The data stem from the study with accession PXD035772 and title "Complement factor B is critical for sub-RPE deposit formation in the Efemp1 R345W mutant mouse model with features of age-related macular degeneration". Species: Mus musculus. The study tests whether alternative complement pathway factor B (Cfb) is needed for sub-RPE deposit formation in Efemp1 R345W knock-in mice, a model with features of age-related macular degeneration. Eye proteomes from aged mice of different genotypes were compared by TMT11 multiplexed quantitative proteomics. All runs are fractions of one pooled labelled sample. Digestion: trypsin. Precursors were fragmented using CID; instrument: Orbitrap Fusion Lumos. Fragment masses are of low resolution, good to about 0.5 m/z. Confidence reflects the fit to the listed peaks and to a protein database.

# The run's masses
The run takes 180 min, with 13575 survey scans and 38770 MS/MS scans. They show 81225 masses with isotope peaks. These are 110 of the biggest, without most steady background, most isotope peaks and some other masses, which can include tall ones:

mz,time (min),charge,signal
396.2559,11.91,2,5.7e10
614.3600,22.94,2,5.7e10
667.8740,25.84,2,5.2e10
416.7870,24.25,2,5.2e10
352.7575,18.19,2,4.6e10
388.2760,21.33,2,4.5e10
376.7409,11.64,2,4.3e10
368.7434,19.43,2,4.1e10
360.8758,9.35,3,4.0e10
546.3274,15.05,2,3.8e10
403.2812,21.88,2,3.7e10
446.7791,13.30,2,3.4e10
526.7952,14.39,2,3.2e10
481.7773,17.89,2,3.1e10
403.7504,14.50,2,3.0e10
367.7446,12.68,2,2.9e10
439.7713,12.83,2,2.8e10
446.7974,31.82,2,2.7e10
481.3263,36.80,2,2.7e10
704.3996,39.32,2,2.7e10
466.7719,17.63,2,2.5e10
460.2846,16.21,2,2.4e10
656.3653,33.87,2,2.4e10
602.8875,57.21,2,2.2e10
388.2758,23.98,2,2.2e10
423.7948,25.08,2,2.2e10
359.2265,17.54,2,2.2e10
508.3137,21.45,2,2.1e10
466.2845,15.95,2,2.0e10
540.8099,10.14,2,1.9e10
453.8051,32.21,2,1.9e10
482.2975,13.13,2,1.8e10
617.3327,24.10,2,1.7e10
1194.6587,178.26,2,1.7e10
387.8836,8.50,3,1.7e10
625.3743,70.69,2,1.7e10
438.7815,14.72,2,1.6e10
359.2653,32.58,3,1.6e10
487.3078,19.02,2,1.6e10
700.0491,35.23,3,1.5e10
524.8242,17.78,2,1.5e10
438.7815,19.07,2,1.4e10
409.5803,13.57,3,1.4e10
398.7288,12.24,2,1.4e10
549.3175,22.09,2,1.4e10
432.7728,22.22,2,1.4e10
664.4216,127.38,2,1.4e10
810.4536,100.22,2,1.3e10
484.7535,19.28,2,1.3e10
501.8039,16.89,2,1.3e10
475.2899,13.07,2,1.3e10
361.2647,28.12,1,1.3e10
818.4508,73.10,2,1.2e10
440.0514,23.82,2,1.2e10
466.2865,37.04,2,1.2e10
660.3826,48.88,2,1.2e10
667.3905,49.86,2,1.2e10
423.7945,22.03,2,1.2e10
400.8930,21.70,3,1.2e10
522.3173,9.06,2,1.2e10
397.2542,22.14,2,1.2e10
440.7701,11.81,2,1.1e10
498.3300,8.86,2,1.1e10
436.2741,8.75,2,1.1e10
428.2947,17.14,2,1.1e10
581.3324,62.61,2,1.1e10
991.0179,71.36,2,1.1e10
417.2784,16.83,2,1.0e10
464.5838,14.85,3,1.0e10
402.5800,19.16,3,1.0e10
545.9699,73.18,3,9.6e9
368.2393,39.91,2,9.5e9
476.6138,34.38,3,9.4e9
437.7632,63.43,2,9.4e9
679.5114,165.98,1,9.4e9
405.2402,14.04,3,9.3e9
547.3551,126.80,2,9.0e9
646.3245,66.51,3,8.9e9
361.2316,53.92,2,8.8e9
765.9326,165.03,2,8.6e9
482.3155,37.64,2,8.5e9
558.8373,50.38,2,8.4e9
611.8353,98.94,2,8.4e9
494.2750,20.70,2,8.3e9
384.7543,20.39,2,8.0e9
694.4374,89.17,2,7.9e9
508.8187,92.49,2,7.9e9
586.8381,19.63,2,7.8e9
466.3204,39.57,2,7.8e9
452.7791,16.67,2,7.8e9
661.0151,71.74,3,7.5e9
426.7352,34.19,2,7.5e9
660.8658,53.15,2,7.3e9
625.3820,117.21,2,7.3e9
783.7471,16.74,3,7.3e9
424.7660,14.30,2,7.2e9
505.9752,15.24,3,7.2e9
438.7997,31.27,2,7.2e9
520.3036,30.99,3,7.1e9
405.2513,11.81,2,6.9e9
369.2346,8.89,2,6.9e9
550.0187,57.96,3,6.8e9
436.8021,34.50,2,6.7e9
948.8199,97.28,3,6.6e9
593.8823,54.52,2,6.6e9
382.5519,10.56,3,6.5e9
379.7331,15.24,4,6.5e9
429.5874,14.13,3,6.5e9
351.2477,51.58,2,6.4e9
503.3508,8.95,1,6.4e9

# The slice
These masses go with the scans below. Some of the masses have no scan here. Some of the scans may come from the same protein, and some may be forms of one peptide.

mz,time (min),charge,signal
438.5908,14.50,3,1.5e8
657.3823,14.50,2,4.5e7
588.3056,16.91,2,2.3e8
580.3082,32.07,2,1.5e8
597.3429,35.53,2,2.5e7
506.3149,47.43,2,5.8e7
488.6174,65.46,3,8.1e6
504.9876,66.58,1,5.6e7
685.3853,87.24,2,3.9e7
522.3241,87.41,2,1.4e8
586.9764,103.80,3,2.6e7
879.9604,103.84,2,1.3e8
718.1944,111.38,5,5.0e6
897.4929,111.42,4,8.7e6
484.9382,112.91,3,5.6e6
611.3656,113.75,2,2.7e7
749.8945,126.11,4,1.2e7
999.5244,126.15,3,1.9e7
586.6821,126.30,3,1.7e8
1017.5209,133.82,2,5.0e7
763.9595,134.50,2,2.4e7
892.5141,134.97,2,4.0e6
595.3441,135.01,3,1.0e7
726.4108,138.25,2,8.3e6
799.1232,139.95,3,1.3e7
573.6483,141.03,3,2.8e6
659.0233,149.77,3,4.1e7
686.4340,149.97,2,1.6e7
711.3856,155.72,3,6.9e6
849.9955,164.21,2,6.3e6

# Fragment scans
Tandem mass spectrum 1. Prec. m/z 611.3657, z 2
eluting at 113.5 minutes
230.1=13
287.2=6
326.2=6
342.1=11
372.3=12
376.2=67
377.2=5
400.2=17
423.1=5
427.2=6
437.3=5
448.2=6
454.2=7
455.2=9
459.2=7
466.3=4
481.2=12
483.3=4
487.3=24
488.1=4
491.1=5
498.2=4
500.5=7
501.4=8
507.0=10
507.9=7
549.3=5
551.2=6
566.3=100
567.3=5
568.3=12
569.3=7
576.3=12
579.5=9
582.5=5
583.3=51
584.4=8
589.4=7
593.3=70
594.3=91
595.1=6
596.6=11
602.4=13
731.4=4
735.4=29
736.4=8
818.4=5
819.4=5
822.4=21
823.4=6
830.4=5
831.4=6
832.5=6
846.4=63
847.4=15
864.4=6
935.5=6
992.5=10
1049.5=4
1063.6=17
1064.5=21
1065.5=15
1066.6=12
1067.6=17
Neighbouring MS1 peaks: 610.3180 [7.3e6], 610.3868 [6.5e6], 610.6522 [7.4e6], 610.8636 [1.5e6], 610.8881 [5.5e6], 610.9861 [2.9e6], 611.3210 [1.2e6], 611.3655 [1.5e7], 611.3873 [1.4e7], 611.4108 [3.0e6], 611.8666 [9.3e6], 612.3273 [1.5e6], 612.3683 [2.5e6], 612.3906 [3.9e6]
Proposed sequence: (tmt)-GLSPFDK(tmt)
Match confidence: firm, 98%
Alternative assignments: nothing close
Interpreted peaks: {"287.2": "b1", "372.3": "a2", "376.2": "y1", "377.2": "y1+i", "400.2": "b2", "459.2": "a3", "487.3": "b3", "488.1": "b3+i", "491.1": "y2", "566.3": "b4-18", "567.3": "b4-18+i", "602.4": "prec-18(2+)", "731.4": "b5", "735.4": "y4", "736.4": "y4+i", "822.4": "y5", "823.4": "y5+i", "846.4": "b6", "847.4": "b6+i", "935.5": "y6"}

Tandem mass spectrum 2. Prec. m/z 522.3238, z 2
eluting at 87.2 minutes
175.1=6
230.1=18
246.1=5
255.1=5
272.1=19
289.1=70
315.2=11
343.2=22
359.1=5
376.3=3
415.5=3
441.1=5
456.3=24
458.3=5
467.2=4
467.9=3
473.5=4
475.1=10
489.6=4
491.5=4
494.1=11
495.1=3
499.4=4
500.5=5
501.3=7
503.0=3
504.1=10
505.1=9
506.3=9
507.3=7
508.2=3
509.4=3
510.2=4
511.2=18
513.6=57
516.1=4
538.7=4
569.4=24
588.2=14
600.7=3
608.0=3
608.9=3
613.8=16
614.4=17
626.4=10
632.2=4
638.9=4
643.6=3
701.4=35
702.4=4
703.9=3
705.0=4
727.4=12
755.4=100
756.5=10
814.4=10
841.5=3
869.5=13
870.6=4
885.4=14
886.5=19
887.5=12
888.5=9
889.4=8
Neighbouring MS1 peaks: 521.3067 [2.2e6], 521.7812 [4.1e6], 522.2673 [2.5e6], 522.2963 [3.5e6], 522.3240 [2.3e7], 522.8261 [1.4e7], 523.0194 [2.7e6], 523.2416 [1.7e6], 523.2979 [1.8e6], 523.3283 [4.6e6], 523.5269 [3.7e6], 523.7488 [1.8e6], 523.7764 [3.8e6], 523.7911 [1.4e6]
Proposed sequence: (tmt)-LLVAENR
Match confidence: tentative, 45%
Alternative assignments: (tmt)-ILVAENR (speculative, 30%)
I/L variants: identical fragment masses.
Interpreted peaks under the best match: {"175.1": "y1", "272.1": "y2-17", "289.1": "y2", "315.2": "a1", "343.2": "b1", "456.3": "b2", "513.6": "prec-18(2+)", "588.2": "y5", "626.4": "b4", "701.4": "y6", "702.4": "y6+i", "755.4": "b5", "756.5": "b5+i", "841.5": "a6", "869.5": "b6", "870.6": "b6+i"}

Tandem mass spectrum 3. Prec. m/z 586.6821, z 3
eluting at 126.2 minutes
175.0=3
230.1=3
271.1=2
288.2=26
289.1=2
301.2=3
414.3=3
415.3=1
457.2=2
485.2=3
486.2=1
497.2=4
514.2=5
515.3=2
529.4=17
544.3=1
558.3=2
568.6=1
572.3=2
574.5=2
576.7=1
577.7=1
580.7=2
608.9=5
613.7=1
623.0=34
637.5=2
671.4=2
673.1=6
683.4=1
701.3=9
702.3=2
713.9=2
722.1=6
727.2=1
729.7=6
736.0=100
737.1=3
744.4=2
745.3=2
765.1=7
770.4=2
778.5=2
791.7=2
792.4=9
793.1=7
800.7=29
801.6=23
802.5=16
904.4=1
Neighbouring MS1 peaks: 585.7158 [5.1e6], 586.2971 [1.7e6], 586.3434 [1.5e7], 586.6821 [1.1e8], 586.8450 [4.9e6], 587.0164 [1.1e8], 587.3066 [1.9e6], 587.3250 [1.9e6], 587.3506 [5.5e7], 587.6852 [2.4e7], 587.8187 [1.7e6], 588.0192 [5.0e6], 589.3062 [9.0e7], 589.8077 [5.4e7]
Proposed sequence: (tmt)-ALASEWK(tmt)PEIR
Match confidence: firm, 99%
Alternative assignments: nothing close
Interpreted peaks: {"175.0": "y1", "288.2": "y2", "301.2": "b1", "414.3": "b2", "415.3": "b2+i", "485.2": "b3", "486.2": "b3+i", "497.2": "y4-17", "514.2": "y4", "515.3": "y4+i", "529.4": "y6(2+)", "572.3": "b4", "623.0": "b7(2+)", "637.5": "y8(2+)", "671.4": "b8(2+)", "701.3": "b5", "702.3": "b5+i", "736.0": "b9(2+)", "792.4": "b10(2+)"}

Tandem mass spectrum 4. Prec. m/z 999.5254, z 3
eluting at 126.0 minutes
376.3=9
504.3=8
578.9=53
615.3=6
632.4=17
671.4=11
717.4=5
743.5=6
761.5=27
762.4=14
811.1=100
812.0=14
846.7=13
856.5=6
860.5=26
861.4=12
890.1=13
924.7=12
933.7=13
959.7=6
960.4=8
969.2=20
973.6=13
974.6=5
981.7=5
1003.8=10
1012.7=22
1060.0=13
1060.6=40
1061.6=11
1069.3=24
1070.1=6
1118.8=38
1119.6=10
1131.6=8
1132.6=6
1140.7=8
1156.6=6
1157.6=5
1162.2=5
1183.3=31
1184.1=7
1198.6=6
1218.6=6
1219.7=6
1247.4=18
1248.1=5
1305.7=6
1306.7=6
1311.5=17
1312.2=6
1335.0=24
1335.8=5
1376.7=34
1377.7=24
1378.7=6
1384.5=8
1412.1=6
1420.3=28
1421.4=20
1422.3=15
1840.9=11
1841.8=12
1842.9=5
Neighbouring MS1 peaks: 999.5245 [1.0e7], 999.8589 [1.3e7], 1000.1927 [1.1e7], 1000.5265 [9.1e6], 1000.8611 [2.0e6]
Proposed sequence: (tmt)-VSATERPADFTTDASSASLVEQQK(tmt)
Match confidence: firm, 99%
Alternative assignments: nothing close
Interpreted peaks: {"376.3": "y1", "504.3": "y2", "578.9": "b9(2+)", "615.3": "y3-17", "632.4": "y3", "717.4": "b5", "743.5": "y4-18", "761.5": "y4", "762.4": "y4+i", "811.1": "b13(2+)", "846.7": "b14(2+)", "856.5": "b6-17", "860.5": "y5", "861.4": "y5+i", "890.1": "b15(2+)", "924.7": "b16-18(2+)", "933.7": "b16(2+)", "969.2": "b17(2+)", "973.6": "y6", "974.6": "y6+i", "1003.8": "b18-18(2+)", "1012.7": "b18(2+)", "1060.0": "b19-18(2+)", "1060.6": "y7", "1061.6": "y7+i", "1069.3": "b19(2+)", "1118.8": "b20(2+)", "1140.7": "y19(2+)", "1156.6": "b9", "1157.6": "b9+i", "1183.3": "b21(2+)", "1218.6": "y9", "1219.7": "y9+i", "1247.4": "b22(2+)", "1305.7": "y10", "1311.5": "b23(2+)", "1335.0": "y23(2+)", "1376.7": "y11", "1377.7": "y11+i", "1840.9": "y15", "1841.8": "y15+i"}

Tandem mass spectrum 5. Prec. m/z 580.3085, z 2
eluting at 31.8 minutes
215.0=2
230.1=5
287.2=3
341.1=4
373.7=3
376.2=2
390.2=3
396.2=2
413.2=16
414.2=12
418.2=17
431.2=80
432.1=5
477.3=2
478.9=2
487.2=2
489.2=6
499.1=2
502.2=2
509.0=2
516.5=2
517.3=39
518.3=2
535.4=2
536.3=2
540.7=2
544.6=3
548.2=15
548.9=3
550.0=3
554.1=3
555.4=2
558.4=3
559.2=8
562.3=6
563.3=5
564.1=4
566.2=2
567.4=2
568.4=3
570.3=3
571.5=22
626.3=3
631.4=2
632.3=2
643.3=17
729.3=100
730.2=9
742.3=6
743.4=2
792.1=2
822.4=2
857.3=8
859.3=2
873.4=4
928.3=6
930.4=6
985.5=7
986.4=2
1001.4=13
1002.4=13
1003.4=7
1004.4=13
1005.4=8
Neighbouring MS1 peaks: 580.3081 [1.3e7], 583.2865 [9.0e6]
Proposed sequence: (tmt)-GMVPDQAGR
Match confidence: firm, 99%
Alternative assignments: nothing close
Interpreted peaks: {"287.2": "b1", "390.2": "a2", "413.2": "y4-18", "418.2": "b2", "431.2": "y4", "432.1": "y4+i", "489.2": "a3", "517.3": "b3", "518.3": "b3+i", "571.5": "prec-18(2+)", "626.3": "y6-17", "643.3": "y6", "729.3": "b5", "730.2": "b5+i", "742.3": "y7", "743.4": "y7+i", "857.3": "b6", "873.4": "y8", "928.3": "b7", "985.5": "b8", "986.4": "b8+i"}

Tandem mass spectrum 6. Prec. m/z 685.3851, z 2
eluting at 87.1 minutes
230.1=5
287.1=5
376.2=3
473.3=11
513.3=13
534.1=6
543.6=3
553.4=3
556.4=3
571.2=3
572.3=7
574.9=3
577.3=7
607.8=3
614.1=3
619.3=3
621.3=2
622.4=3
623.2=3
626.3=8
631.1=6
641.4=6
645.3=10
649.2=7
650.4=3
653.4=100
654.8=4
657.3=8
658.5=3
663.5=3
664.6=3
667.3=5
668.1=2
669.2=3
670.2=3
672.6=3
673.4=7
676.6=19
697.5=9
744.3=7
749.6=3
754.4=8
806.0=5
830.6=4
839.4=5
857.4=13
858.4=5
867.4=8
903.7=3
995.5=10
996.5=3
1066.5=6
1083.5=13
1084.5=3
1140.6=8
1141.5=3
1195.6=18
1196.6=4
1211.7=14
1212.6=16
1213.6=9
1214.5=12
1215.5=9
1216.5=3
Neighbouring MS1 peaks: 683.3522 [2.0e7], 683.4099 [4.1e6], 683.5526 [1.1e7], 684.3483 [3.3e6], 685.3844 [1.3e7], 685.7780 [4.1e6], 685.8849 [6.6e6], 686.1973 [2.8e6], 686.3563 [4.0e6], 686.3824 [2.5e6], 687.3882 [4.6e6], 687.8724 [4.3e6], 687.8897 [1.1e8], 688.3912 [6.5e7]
Proposed sequence: (tmt)-GPELAGLQAER
Match confidence: firm, 99%
Alternative assignments: nothing close
Interpreted peaks: {"287.1": "b1", "513.3": "b3", "626.3": "b4", "673.4": "y6", "676.6": "prec-18(2+)", "697.5": "b5", "744.3": "y7", "754.4": "b6", "857.4": "y8", "858.4": "y8+i", "867.4": "b7", "995.5": "b8", "996.5": "b8+i", "1083.5": "y10", "1084.5": "y10+i", "1195.6": "b10", "1196.6": "b10+i"}

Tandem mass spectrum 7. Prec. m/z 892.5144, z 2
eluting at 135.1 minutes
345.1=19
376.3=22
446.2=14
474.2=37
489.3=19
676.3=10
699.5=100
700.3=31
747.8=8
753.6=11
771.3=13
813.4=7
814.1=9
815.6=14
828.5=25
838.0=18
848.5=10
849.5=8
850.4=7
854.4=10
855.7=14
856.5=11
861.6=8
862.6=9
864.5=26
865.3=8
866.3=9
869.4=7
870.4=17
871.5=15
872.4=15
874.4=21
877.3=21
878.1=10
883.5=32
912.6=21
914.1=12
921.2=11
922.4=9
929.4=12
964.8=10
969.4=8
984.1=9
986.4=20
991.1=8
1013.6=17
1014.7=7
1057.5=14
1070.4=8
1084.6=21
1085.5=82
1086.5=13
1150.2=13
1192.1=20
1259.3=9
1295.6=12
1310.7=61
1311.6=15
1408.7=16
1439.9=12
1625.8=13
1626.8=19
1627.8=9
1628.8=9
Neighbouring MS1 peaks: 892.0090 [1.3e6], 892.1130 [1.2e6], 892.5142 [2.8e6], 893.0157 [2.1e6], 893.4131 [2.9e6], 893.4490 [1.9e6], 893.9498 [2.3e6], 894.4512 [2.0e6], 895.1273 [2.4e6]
Proposed sequence: (tmt)-DEPEATGGVPILK(tmt)
Match confidence: firm, 99%
Alternative assignments: nothing close
Interpreted peaks: {"345.1": "b1", "376.3": "y1", "446.2": "a2", "474.2": "b2", "489.3": "y2", "699.5": "y4", "771.3": "b5", "854.4": "b6-18", "855.7": "y6", "872.4": "b6", "883.5": "prec-18(2+)", "912.6": "y7", "929.4": "b7", "986.4": "b8", "1013.6": "y8", "1014.7": "y8+i", "1084.6": "y9", "1085.5": "b9", "1086.5": "b9+i", "1295.6": "b11", "1310.7": "y11", "1311.6": "y11+i", "1408.7": "b12", "1439.9": "y12"}

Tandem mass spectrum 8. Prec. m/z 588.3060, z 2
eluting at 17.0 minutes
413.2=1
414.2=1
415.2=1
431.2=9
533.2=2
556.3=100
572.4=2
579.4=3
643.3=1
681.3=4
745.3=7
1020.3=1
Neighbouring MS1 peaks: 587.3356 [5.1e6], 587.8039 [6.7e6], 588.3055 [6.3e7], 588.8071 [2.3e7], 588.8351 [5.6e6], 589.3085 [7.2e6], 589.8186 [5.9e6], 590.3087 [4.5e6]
Against scan 5, the neutral mass is about 16.00 Da heavier. The peaks in common include scan 5's y4. Moved by the same mass: scan 5's b3 to 533.2, b5 to 745.3.
Proposed sequence: (tmt)-GM(ox)VPDQAGR
Match confidence: good, 90%
Alternative assignments: nothing close
Interpreted peaks: {"431.2": "y4", "533.2": "b3", "579.4": "prec-18(2+)", "745.3": "b5"}

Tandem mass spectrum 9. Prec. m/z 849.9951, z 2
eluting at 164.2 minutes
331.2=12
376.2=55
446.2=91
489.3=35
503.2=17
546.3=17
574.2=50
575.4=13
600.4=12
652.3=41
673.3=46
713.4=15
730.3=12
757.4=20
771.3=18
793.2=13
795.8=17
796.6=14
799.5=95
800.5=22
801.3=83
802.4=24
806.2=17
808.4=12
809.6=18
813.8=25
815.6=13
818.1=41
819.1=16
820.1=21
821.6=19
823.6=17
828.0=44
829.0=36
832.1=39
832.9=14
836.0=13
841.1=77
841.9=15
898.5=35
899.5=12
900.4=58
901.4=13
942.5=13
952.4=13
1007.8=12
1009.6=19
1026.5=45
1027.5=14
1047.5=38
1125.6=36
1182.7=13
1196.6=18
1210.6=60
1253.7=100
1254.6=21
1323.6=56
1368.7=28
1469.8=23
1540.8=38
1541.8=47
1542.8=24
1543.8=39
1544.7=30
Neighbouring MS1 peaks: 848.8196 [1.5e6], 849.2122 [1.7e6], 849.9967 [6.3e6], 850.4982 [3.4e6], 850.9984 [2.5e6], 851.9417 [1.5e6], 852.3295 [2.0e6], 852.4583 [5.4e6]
Proposed sequence: (tmt)-TDGAVQVFYIK(tmt)
Match confidence: firm, 99%
Alternative assignments: nothing close
Interpreted peaks: {"331.2": "b1", "376.2": "y1", "446.2": "b2", "489.3": "y2", "503.2": "b3", "546.3": "a4", "574.2": "b4", "575.4": "b4+i", "652.3": "y3", "673.3": "b5", "799.5": "y4", "800.5": "y4+i", "801.3": "b6", "802.4": "b6+i", "841.1": "prec-18(2+)", "898.5": "y5", "899.5": "y5+i", "900.4": "b7", "901.4": "b7+i", "1009.6": "y6-17", "1026.5": "y6", "1027.5": "y6+i", "1047.5": "b8", "1125.6": "y7", "1196.6": "y8", "1210.6": "b9", "1253.7": "y9", "1254.6": "y9+i", "1323.6": "b10", "1368.7": "y10"}

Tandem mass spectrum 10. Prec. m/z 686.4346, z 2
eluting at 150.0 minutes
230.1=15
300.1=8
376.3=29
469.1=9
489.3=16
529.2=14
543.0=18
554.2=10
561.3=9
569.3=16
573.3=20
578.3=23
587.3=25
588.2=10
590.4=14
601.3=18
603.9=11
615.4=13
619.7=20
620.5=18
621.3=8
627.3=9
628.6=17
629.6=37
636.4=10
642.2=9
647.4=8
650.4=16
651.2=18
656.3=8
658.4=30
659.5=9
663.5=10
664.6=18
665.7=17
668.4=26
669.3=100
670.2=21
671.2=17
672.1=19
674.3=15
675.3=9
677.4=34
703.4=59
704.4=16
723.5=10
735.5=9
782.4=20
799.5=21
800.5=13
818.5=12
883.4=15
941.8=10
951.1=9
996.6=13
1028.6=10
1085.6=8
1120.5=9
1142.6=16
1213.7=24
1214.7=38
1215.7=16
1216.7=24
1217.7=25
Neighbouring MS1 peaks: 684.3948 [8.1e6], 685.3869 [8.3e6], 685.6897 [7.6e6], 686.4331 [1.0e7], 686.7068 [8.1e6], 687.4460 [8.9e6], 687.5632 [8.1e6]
Proposed sequence: (tmt)-GGPIDLTLK(tmt)
Match confidence: firm, 99%
Alternative assignments: nothing close
Interpreted peaks: {"376.3": "y1", "489.3": "y2", "554.2": "b4", "573.3": "y3-17", "590.4": "y3", "669.3": "b5", "670.2": "b5+i", "677.4": "prec-18(2+)", "703.4": "y4", "704.4": "y4+i", "782.4": "b6", "818.5": "y5", "883.4": "b7", "996.6": "b8", "1028.6": "y7", "1085.6": "y8"}

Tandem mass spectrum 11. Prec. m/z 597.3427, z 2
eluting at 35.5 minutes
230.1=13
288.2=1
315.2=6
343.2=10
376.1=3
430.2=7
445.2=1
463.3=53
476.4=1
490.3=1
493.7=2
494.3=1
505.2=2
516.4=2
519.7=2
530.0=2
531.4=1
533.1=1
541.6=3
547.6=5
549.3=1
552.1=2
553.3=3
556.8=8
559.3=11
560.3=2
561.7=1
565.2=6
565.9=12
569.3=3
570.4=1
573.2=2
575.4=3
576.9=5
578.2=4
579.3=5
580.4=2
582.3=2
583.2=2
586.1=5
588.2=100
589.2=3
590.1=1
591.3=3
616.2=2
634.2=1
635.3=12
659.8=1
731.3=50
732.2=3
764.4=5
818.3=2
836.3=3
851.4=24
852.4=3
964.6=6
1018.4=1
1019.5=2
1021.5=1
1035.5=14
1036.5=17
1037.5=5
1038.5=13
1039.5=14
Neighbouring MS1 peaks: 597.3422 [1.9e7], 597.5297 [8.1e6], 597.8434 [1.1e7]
Proposed sequence: (tmt)-LSEGDSK(tmt)
Match confidence: firm, 99%
Alternative assignments: nothing close
Interpreted peaks: {"315.2": "a1", "343.2": "b1", "376.1": "y1", "430.2": "b2", "463.3": "y2", "559.3": "b3", "588.2": "prec-18(2+)", "635.3": "y4", "731.3": "b5", "732.2": "b5+i", "764.4": "y5", "818.3": "b6", "851.4": "y6", "852.4": "y6+i"}

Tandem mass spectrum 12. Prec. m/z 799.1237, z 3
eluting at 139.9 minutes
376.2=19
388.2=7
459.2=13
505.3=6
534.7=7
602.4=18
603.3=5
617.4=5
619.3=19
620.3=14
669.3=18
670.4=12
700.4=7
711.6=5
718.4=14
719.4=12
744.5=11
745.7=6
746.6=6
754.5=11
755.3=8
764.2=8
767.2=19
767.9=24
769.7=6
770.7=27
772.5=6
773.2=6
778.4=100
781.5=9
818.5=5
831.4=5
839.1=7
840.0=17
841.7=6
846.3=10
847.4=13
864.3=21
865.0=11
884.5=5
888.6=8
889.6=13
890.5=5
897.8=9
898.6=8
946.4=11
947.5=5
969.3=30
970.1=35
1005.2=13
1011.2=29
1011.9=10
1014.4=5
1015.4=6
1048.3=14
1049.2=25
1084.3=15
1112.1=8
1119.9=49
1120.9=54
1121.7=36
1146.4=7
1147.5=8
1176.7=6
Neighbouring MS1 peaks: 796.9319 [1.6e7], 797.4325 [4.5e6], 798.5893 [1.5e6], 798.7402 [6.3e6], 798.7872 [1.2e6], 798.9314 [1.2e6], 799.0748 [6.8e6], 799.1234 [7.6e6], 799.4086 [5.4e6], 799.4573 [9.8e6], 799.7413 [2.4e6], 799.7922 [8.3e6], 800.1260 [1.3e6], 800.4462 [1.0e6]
Proposed sequence: (tmt)-ASAPLPYGGPR(me2)GPAPFPEK(tmt)
Match confidence: fair, 80%
Alternative assignments: nothing close
Interpreted peaks: {"376.2": "y1", "388.2": "b2", "459.2": "b3", "505.3": "y2", "602.4": "y3", "603.3": "y3+i", "669.3": "b5", "846.3": "y5", "864.3": "y14(2+)", "888.6": "b16-18(2+)", "897.8": "b16(2+)", "946.4": "b17(2+)", "969.3": "y16(2+)", "1014.4": "y7", "1048.3": "y18(2+)"}

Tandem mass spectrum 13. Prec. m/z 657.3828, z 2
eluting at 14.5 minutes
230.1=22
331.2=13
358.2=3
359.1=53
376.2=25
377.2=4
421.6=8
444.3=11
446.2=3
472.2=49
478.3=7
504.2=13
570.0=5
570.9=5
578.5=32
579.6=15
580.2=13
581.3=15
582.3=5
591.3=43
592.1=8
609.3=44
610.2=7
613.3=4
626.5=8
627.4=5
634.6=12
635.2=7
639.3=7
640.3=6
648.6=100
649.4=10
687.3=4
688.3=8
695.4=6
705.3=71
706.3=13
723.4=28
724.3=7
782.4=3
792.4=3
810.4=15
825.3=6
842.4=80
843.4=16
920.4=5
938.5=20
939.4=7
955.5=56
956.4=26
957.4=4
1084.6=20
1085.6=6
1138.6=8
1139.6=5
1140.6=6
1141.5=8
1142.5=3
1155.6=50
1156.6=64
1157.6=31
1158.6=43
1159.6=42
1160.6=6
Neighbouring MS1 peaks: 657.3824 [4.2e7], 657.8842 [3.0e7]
Proposed sequence: (tmt)-ELHNSQK(tmt)
Match confidence: firm, 99%
Alternative assignments: nothing close
Interpreted peaks: {"331.2": "a1", "358.2": "y1-18", "359.1": "b1", "376.2": "y1", "377.2": "y1+i", "421.6": "y5(2+)", "444.3": "a2", "472.2": "b2", "478.3": "y6(2+)", "504.2": "y2", "581.3": "a3", "591.3": "y3", "592.1": "y3+i", "609.3": "b3", "610.2": "b3+i", "648.6": "prec-18(2+)", "687.3": "y4-18", "688.3": "y4-17", "695.4": "a4", "705.3": "y4", "723.4": "b4", "724.3": "b4+i", "782.4": "a5", "792.4": "b5-18", "810.4": "b5", "825.3": "y5-17", "842.4": "y5", "843.4": "y5+i", "920.4": "b6-18", "938.5": "b6", "939.4": "b6+i", "955.5": "y6", "956.4": "y6+i"}

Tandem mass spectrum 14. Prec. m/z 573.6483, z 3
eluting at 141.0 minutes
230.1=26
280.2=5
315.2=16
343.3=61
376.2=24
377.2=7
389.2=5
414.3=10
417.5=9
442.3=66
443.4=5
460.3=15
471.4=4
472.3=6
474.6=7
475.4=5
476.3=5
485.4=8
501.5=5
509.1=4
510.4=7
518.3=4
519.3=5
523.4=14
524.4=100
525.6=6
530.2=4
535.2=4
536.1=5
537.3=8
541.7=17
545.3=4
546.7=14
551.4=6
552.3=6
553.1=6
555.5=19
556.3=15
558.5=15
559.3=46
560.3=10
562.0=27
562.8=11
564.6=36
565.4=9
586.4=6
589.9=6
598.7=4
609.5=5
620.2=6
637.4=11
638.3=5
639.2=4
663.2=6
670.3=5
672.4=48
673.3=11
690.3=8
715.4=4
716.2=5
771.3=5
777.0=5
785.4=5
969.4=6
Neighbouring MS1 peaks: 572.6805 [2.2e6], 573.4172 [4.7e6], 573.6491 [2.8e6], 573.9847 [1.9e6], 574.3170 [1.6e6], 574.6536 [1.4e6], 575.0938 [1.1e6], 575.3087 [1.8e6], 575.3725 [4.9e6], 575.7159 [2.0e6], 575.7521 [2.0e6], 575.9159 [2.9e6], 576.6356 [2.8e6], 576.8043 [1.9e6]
Proposed sequence: (tmt)-SIM(ox)ISGNVLPDATR
Match confidence: good, 90%
Alternative assignments: nothing close
Interpreted peaks: {"524.4": "b8(2+)", "559.3": "y5", "560.3": "y5+i", "672.4": "y6", "673.3": "y6+i", "690.3": "b4", "771.3": "y7"}

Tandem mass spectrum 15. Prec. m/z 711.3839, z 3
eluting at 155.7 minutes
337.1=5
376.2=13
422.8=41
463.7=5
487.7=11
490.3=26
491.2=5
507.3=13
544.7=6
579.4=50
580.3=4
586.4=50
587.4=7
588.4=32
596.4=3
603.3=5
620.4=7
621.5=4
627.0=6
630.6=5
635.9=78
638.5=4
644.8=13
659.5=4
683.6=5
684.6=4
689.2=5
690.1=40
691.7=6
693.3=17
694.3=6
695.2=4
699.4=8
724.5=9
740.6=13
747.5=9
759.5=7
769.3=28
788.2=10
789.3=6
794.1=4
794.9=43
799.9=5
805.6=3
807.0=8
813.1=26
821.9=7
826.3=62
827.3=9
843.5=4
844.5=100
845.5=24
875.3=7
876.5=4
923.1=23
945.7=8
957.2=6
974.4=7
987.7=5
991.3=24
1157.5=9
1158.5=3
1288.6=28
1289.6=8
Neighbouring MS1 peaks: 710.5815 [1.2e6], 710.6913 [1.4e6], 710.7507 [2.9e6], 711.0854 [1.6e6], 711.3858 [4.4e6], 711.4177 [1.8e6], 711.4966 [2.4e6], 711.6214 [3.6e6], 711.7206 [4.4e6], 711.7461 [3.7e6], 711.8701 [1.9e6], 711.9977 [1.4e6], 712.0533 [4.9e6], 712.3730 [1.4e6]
Proposed sequence: (tmt)-DICEGQVNSLPGSINK(tmt)
Match confidence: firm, 99%
Alternative assignments: nothing close
Interpreted peaks: {"376.2": "y1", "422.8": "y6(2+)", "487.7": "b7(2+)", "490.3": "y2", "491.2": "y2+i", "544.7": "b8(2+)", "579.4": "b9-18(2+)", "588.4": "b9(2+)", "603.3": "y3", "620.4": "y10-18(2+)", "635.9": "b10-18(2+)", "644.8": "b10(2+)", "693.3": "y11(2+) or b11(2+)", "747.5": "y5", "813.1": "b14-18(2+)", "821.9": "b14(2+)", "844.5": "y6", "845.5": "y6+i", "875.3": "b6", "974.4": "b7", "1157.5": "b9-18", "1288.6": "b10", "1289.6": "b10+i"}

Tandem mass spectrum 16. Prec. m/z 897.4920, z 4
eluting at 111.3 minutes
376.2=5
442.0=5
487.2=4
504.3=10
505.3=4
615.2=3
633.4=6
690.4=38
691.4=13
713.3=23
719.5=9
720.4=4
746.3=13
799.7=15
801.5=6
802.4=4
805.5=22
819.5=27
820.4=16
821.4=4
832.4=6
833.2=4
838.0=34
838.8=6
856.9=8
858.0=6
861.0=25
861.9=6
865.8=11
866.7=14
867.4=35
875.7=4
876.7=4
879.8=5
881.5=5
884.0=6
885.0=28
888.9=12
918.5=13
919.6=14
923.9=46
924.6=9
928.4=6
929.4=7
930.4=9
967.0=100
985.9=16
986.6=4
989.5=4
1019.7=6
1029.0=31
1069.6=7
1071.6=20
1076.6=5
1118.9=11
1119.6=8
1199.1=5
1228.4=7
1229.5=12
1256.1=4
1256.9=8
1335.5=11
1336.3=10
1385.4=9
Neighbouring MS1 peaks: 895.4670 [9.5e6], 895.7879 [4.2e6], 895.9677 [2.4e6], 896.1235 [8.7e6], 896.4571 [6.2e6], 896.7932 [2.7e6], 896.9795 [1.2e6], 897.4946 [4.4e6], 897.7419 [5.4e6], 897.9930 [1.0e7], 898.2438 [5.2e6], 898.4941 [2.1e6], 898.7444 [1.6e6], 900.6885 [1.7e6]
Proposed sequence: (tmt)-K(tmt)VPVPTK(tmt)PESSPSDVC(cam)DSAVEGEQK(tmt)
Match confidence: firm, 99%
Alternative assignments: nothing close
Interpreted peaks: {"376.2": "y1", "442.0": "b4(2+)", "487.2": "y2-17", "504.3": "y2", "505.3": "y2+i", "633.4": "y3", "690.4": "y4", "691.4": "y4+i", "713.3": "b14(3+)", "719.5": "b7(2+)", "746.3": "b15(3+)", "799.7": "b16(3+)", "801.5": "y5-18", "819.5": "y5", "820.4": "y5+i", "838.0": "b17(3+)", "918.5": "y6", "923.9": "b20(3+)", "967.0": "b21(3+)", "985.9": "b22(3+)", "989.5": "y7", "1029.0": "b23(3+)", "1076.6": "y8", "1118.9": "b15(2+)", "1256.1": "b17(2+)", "1335.5": "b19(2+)"}

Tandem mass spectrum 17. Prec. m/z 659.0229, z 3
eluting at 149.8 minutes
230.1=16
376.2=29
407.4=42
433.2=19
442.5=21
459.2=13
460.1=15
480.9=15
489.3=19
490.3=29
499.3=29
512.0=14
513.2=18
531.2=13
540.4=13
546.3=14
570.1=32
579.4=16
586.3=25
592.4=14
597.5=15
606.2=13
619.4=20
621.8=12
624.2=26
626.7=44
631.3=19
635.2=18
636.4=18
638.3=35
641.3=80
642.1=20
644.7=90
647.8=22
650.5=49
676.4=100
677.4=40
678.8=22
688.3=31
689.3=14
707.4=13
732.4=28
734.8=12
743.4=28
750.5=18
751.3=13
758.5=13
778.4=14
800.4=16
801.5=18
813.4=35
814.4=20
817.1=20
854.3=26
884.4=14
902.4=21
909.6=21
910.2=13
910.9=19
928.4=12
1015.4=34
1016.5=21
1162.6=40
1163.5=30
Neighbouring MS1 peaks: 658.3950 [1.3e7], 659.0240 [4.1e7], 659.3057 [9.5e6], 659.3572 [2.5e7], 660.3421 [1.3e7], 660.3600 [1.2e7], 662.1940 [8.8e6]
Proposed sequence: (tmt)-DDIDITLFHGENK(tmt)
Match confidence: firm, 99%
Alternative assignments: nothing close
Interpreted peaks: {"376.2": "y1", "407.4": "y5(2+)", "460.1": "b2", "480.9": "y6(2+)", "490.3": "y2", "499.3": "b7-18(2+)", "619.4": "y3", "641.3": "b9-18(2+)", "644.7": "y9(2+)", "650.5": "b9(2+)", "676.4": "y4", "677.4": "y4+i", "678.8": "b10(2+)", "688.3": "b4", "689.3": "b4+i", "743.4": "b11(2+)", "758.5": "y11(2+)", "800.4": "b12(2+)", "801.5": "b5", "813.4": "y5", "814.4": "y5+i", "884.4": "b6-18", "902.4": "b6", "1015.4": "b7", "1016.5": "b7+i", "1162.6": "b8", "1163.5": "b8+i"}

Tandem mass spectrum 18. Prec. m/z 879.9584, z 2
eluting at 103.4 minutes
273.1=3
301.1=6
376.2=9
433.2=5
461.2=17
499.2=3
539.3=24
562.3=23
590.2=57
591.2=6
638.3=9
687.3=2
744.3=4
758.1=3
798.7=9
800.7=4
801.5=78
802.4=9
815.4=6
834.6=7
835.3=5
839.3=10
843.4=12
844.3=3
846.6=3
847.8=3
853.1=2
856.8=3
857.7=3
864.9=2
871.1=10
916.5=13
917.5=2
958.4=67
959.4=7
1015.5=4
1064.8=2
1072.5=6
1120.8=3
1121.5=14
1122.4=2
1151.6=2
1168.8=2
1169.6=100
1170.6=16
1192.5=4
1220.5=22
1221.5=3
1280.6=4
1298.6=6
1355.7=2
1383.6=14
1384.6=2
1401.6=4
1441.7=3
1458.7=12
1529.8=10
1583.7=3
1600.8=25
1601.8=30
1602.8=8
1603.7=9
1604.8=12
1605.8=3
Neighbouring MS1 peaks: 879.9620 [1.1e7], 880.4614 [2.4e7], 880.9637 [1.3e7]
Proposed sequence: (tmt)-AC(cam)EPGVDYVYK(tmt)
Match confidence: firm, 99%
Alternative assignments: nothing close
Interpreted peaks: {"273.1": "a1", "301.1": "b1", "376.2": "y1", "433.2": "a2", "461.2": "b2", "499.2": "y6-18(2+)", "539.3": "y2", "562.3": "a3", "590.2": "b3", "591.2": "b3+i", "638.3": "y3", "687.3": "b4", "744.3": "b5", "801.5": "y4", "802.4": "y4+i", "815.4": "a6", "843.4": "b6", "844.3": "b6+i", "871.1": "prec-18(2+)", "916.5": "y5", "917.5": "y5+i", "958.4": "b7", "959.4": "b7+i", "1015.5": "y6", "1072.5": "y7", "1121.5": "b8", "1122.4": "b8+i", "1151.6": "y8-18", "1169.6": "y8", "1170.6": "y8+i", "1192.5": "a9", "1220.5": "b9", "1221.5": "b9+i", "1280.6": "y9-18", "1298.6": "y9", "1355.7": "a10", "1383.6": "b10", "1384.6": "b10+i", "1441.7": "y10-17", "1458.7": "y10"}

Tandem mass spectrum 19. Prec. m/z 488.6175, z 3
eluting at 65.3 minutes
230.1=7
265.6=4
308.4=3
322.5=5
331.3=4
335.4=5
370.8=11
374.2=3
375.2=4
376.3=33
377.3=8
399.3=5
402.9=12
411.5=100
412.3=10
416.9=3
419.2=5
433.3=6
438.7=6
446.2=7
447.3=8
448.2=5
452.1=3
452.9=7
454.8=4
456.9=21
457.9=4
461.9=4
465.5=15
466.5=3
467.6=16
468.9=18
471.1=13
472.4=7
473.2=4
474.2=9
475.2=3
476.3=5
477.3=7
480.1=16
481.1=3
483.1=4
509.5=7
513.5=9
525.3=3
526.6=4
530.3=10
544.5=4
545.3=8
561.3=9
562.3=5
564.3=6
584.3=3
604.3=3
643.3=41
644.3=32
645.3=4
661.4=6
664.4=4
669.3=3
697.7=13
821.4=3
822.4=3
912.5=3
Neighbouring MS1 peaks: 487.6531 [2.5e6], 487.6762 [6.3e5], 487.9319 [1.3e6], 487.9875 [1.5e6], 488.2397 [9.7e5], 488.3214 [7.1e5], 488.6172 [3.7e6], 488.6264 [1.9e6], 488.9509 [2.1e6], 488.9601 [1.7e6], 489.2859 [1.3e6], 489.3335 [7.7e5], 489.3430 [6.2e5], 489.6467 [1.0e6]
Proposed sequence: (tmt)-HYIPYNAK(tmt)
Match confidence: good, 95%
Alternative assignments: nothing close
Interpreted peaks: {"370.8": "b4(2+)", "376.3": "y1", "377.3": "y1+i", "411.5": "y5(2+)", "447.3": "y2", "467.6": "y6(2+)", "530.3": "b2", "545.3": "b7(2+)", "561.3": "y3", "643.3": "b3", "821.4": "y5"}

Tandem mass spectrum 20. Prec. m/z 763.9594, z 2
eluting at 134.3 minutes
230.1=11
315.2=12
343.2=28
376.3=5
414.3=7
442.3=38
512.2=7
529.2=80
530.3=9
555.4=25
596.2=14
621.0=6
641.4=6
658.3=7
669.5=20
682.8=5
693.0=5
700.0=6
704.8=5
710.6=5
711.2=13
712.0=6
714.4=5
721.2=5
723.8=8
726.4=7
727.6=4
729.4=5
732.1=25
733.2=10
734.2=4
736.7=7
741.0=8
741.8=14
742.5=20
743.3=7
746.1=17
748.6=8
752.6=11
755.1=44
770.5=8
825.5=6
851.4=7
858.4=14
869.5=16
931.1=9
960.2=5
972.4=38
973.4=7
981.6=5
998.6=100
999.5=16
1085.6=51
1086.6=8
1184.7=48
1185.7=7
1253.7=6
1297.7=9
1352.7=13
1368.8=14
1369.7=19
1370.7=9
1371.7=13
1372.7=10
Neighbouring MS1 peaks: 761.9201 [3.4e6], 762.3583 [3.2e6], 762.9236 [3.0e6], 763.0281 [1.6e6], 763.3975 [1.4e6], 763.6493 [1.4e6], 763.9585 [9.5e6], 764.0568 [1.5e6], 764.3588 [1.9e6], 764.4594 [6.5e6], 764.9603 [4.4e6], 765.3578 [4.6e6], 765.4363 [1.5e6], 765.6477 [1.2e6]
Proposed sequence: (tmt)-LVINTVEPSAVR
Match confidence: firm, 99%
Alternative assignments: nothing close
Interpreted peaks: {"315.2": "a1", "343.2": "b1", "442.3": "b2", "512.2": "y5-17", "529.2": "y5", "530.3": "y5+i", "555.4": "b3", "641.4": "a4", "658.3": "y6", "669.5": "b4", "742.5": "a5", "755.1": "prec-18(2+)", "770.5": "b5", "851.4": "b6-18", "858.4": "y8", "869.5": "b6", "972.4": "y9", "973.4": "y9+i", "981.6": "b7-17", "998.6": "b7", "999.5": "b7+i", "1085.6": "y10", "1086.6": "y10+i", "1184.7": "y11", "1185.7": "y11+i", "1253.7": "b10", "1352.7": "b11"}

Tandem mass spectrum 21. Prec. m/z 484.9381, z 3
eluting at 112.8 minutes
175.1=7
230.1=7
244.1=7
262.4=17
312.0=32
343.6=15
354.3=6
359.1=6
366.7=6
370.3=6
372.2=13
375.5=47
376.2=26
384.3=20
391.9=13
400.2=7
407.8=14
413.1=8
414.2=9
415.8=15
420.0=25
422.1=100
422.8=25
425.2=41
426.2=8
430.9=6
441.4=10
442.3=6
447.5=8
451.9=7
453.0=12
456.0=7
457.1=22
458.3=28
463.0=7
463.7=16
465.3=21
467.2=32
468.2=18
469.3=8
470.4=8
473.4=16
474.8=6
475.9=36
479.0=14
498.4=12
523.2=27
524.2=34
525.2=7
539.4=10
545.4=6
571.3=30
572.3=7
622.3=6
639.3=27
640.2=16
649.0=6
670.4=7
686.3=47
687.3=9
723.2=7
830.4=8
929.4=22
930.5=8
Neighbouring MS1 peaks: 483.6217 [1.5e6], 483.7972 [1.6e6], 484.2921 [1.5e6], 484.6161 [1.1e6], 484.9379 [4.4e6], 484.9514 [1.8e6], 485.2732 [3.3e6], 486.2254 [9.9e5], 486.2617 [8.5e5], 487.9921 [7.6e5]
Proposed sequence: (tmt)-IDIDQDVLHR
Match confidence: firm, 99%
Alternative assignments: nothing close
Interpreted peaks: {"175.1": "y1", "312.0": "y2", "384.3": "y6(2+)", "407.8": "b5(2+)", "425.2": "y3", "426.2": "y3+i", "458.3": "b2", "465.3": "b6(2+)", "479.0": "prec-18(3+)", "498.4": "y8(2+)", "524.2": "y4", "525.2": "y4+i", "571.3": "b3 or b8(2+)", "622.3": "y5-17", "639.3": "y5", "686.3": "b4", "687.3": "b4+i", "929.4": "b6", "930.5": "b6+i"}

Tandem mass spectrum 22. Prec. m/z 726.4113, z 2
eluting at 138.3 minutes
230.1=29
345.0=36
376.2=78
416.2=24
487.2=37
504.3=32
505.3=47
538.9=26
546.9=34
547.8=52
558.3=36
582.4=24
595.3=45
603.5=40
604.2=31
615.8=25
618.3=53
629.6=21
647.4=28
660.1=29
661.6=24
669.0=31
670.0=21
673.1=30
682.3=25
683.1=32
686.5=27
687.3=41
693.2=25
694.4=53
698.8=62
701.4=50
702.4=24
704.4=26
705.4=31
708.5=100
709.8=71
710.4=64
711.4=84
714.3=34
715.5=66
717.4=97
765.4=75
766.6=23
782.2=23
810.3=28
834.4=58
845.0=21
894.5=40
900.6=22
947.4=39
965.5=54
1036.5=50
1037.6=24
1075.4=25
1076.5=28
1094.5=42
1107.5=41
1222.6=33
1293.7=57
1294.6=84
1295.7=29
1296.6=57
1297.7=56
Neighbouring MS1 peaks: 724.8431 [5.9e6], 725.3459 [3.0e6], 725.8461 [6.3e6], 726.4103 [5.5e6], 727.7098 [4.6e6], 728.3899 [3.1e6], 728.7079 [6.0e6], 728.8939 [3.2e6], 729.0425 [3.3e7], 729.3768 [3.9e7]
Proposed sequence: (tmt)-DAAAEFLEK(tmt)
Match confidence: firm, 99%
Alternative assignments: nothing close
Interpreted peaks: {"345.0": "b1", "376.2": "y1", "416.2": "b2", "487.2": "b3", "505.3": "y2", "558.3": "b4", "618.3": "y3", "687.3": "b5", "717.4": "prec-18(2+)", "765.4": "y4", "766.6": "y4+i", "834.4": "b6", "894.5": "y5", "947.4": "b7", "965.5": "y6", "1036.5": "y7", "1037.6": "y7+i", "1076.5": "b8", "1107.5": "y8"}

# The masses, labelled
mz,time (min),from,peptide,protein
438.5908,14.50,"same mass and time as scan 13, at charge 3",(tmt)-ELHNSQK(tmt),Slmap
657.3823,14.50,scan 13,(tmt)-ELHNSQK(tmt),Slmap
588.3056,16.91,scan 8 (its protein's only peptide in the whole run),(tmt)-GM(ox)VPDQAGR,Lgals7 (rests on one peptide)
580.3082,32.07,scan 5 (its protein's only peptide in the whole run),(tmt)-GMVPDQAGR,Lgals7 (rests on one peptide)
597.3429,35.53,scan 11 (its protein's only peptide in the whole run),(tmt)-LSEGDSK(tmt),Ncoa1 (rests on one peptide)
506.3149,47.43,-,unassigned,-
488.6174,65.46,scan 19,(tmt)-HYIPYNAK(tmt),Gulp1
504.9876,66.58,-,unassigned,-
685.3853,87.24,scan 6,(tmt)-GPELAGLQAER,Eps8l1
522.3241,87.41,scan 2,(tmt)-LLVAENR (only a guess),"Clip2 (or a close relative), if the peptide is right"
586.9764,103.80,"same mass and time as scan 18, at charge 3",(tmt)-AC(cam)EPGVDYVYK(tmt),C3
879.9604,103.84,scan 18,(tmt)-AC(cam)EPGVDYVYK(tmt),C3
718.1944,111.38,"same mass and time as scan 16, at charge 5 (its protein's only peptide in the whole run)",(tmt)-K(tmt)VPVPTK(tmt)PESSPSDVC(cam)DSAVEGEQK(tmt),Ahi1 (rests on one peptide)
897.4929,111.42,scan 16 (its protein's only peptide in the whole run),(tmt)-K(tmt)VPVPTK(tmt)PESSPSDVC(cam)DSAVEGEQK(tmt),Ahi1 (rests on one peptide)
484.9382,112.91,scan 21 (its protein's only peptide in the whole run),(tmt)-IDIDQDVLHR,Cd109 (rests on one peptide)
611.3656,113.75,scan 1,(tmt)-GLSPFDK(tmt),Ccdc93
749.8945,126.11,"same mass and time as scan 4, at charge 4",(tmt)-VSATERPADFTTDASSASLVEQQK(tmt),Dido1
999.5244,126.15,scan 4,(tmt)-VSATERPADFTTDASSASLVEQQK(tmt),Dido1
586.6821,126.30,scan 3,(tmt)-ALASEWK(tmt)PEIR,Ncam1
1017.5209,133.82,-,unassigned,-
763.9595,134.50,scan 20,(tmt)-LVINTVEPSAVR,Eps8l1
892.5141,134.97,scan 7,(tmt)-DEPEATGGVPILK(tmt),Ncam1
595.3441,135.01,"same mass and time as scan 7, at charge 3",(tmt)-DEPEATGGVPILK(tmt),Ncam1
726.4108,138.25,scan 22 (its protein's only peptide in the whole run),(tmt)-DAAAEFLEK(tmt),Klhl25 (rests on one peptide)
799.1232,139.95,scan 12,(tmt)-ASAPLPYGGPR(me2)GPAPFPEK(tmt) (uncertain),"Dido1, if the peptide is right"
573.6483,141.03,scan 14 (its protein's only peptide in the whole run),(tmt)-SIM(ox)ISGNVLPDATR,Lgals9 (rests on one peptide)
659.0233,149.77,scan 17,(tmt)-DDIDITLFHGENK(tmt),Plxnc1
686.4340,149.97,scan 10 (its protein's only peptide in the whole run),(tmt)-GGPIDLTLK(tmt),Chuk (rests on one peptide)
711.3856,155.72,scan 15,(tmt)-DICEGQVNSLPGSINK(tmt),C3
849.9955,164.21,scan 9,(tmt)-TDGAVQVFYIK(tmt),Plxnc1

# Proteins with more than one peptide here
- Scans 3 and 7: 2 peptides of Neural cell adhesion molecule 1 (Ncam1, P13595). These scans cover residues 521-533 and 641-651 of its 1115 residues.
- Scans 6 and 20: 2 peptides of Epidermal growth factor receptor kinase substrate 8-like protein 1 (Eps8l1, Q8R5F8). These scans cover residues 198-209 and 246-256 of its 716 residues.
- Scans 9 and 17: 2 peptides of Plexin-C1 (Plxnc1, Q9QZC2). These scans cover residues 657-667 and 881-893 of its 1574 residues.
- Scans 15 and 18: 2 peptides of Complement C3 (C3, P01027). These scans cover residues 1156-1171 and 1536-1546 of its 1663 residues.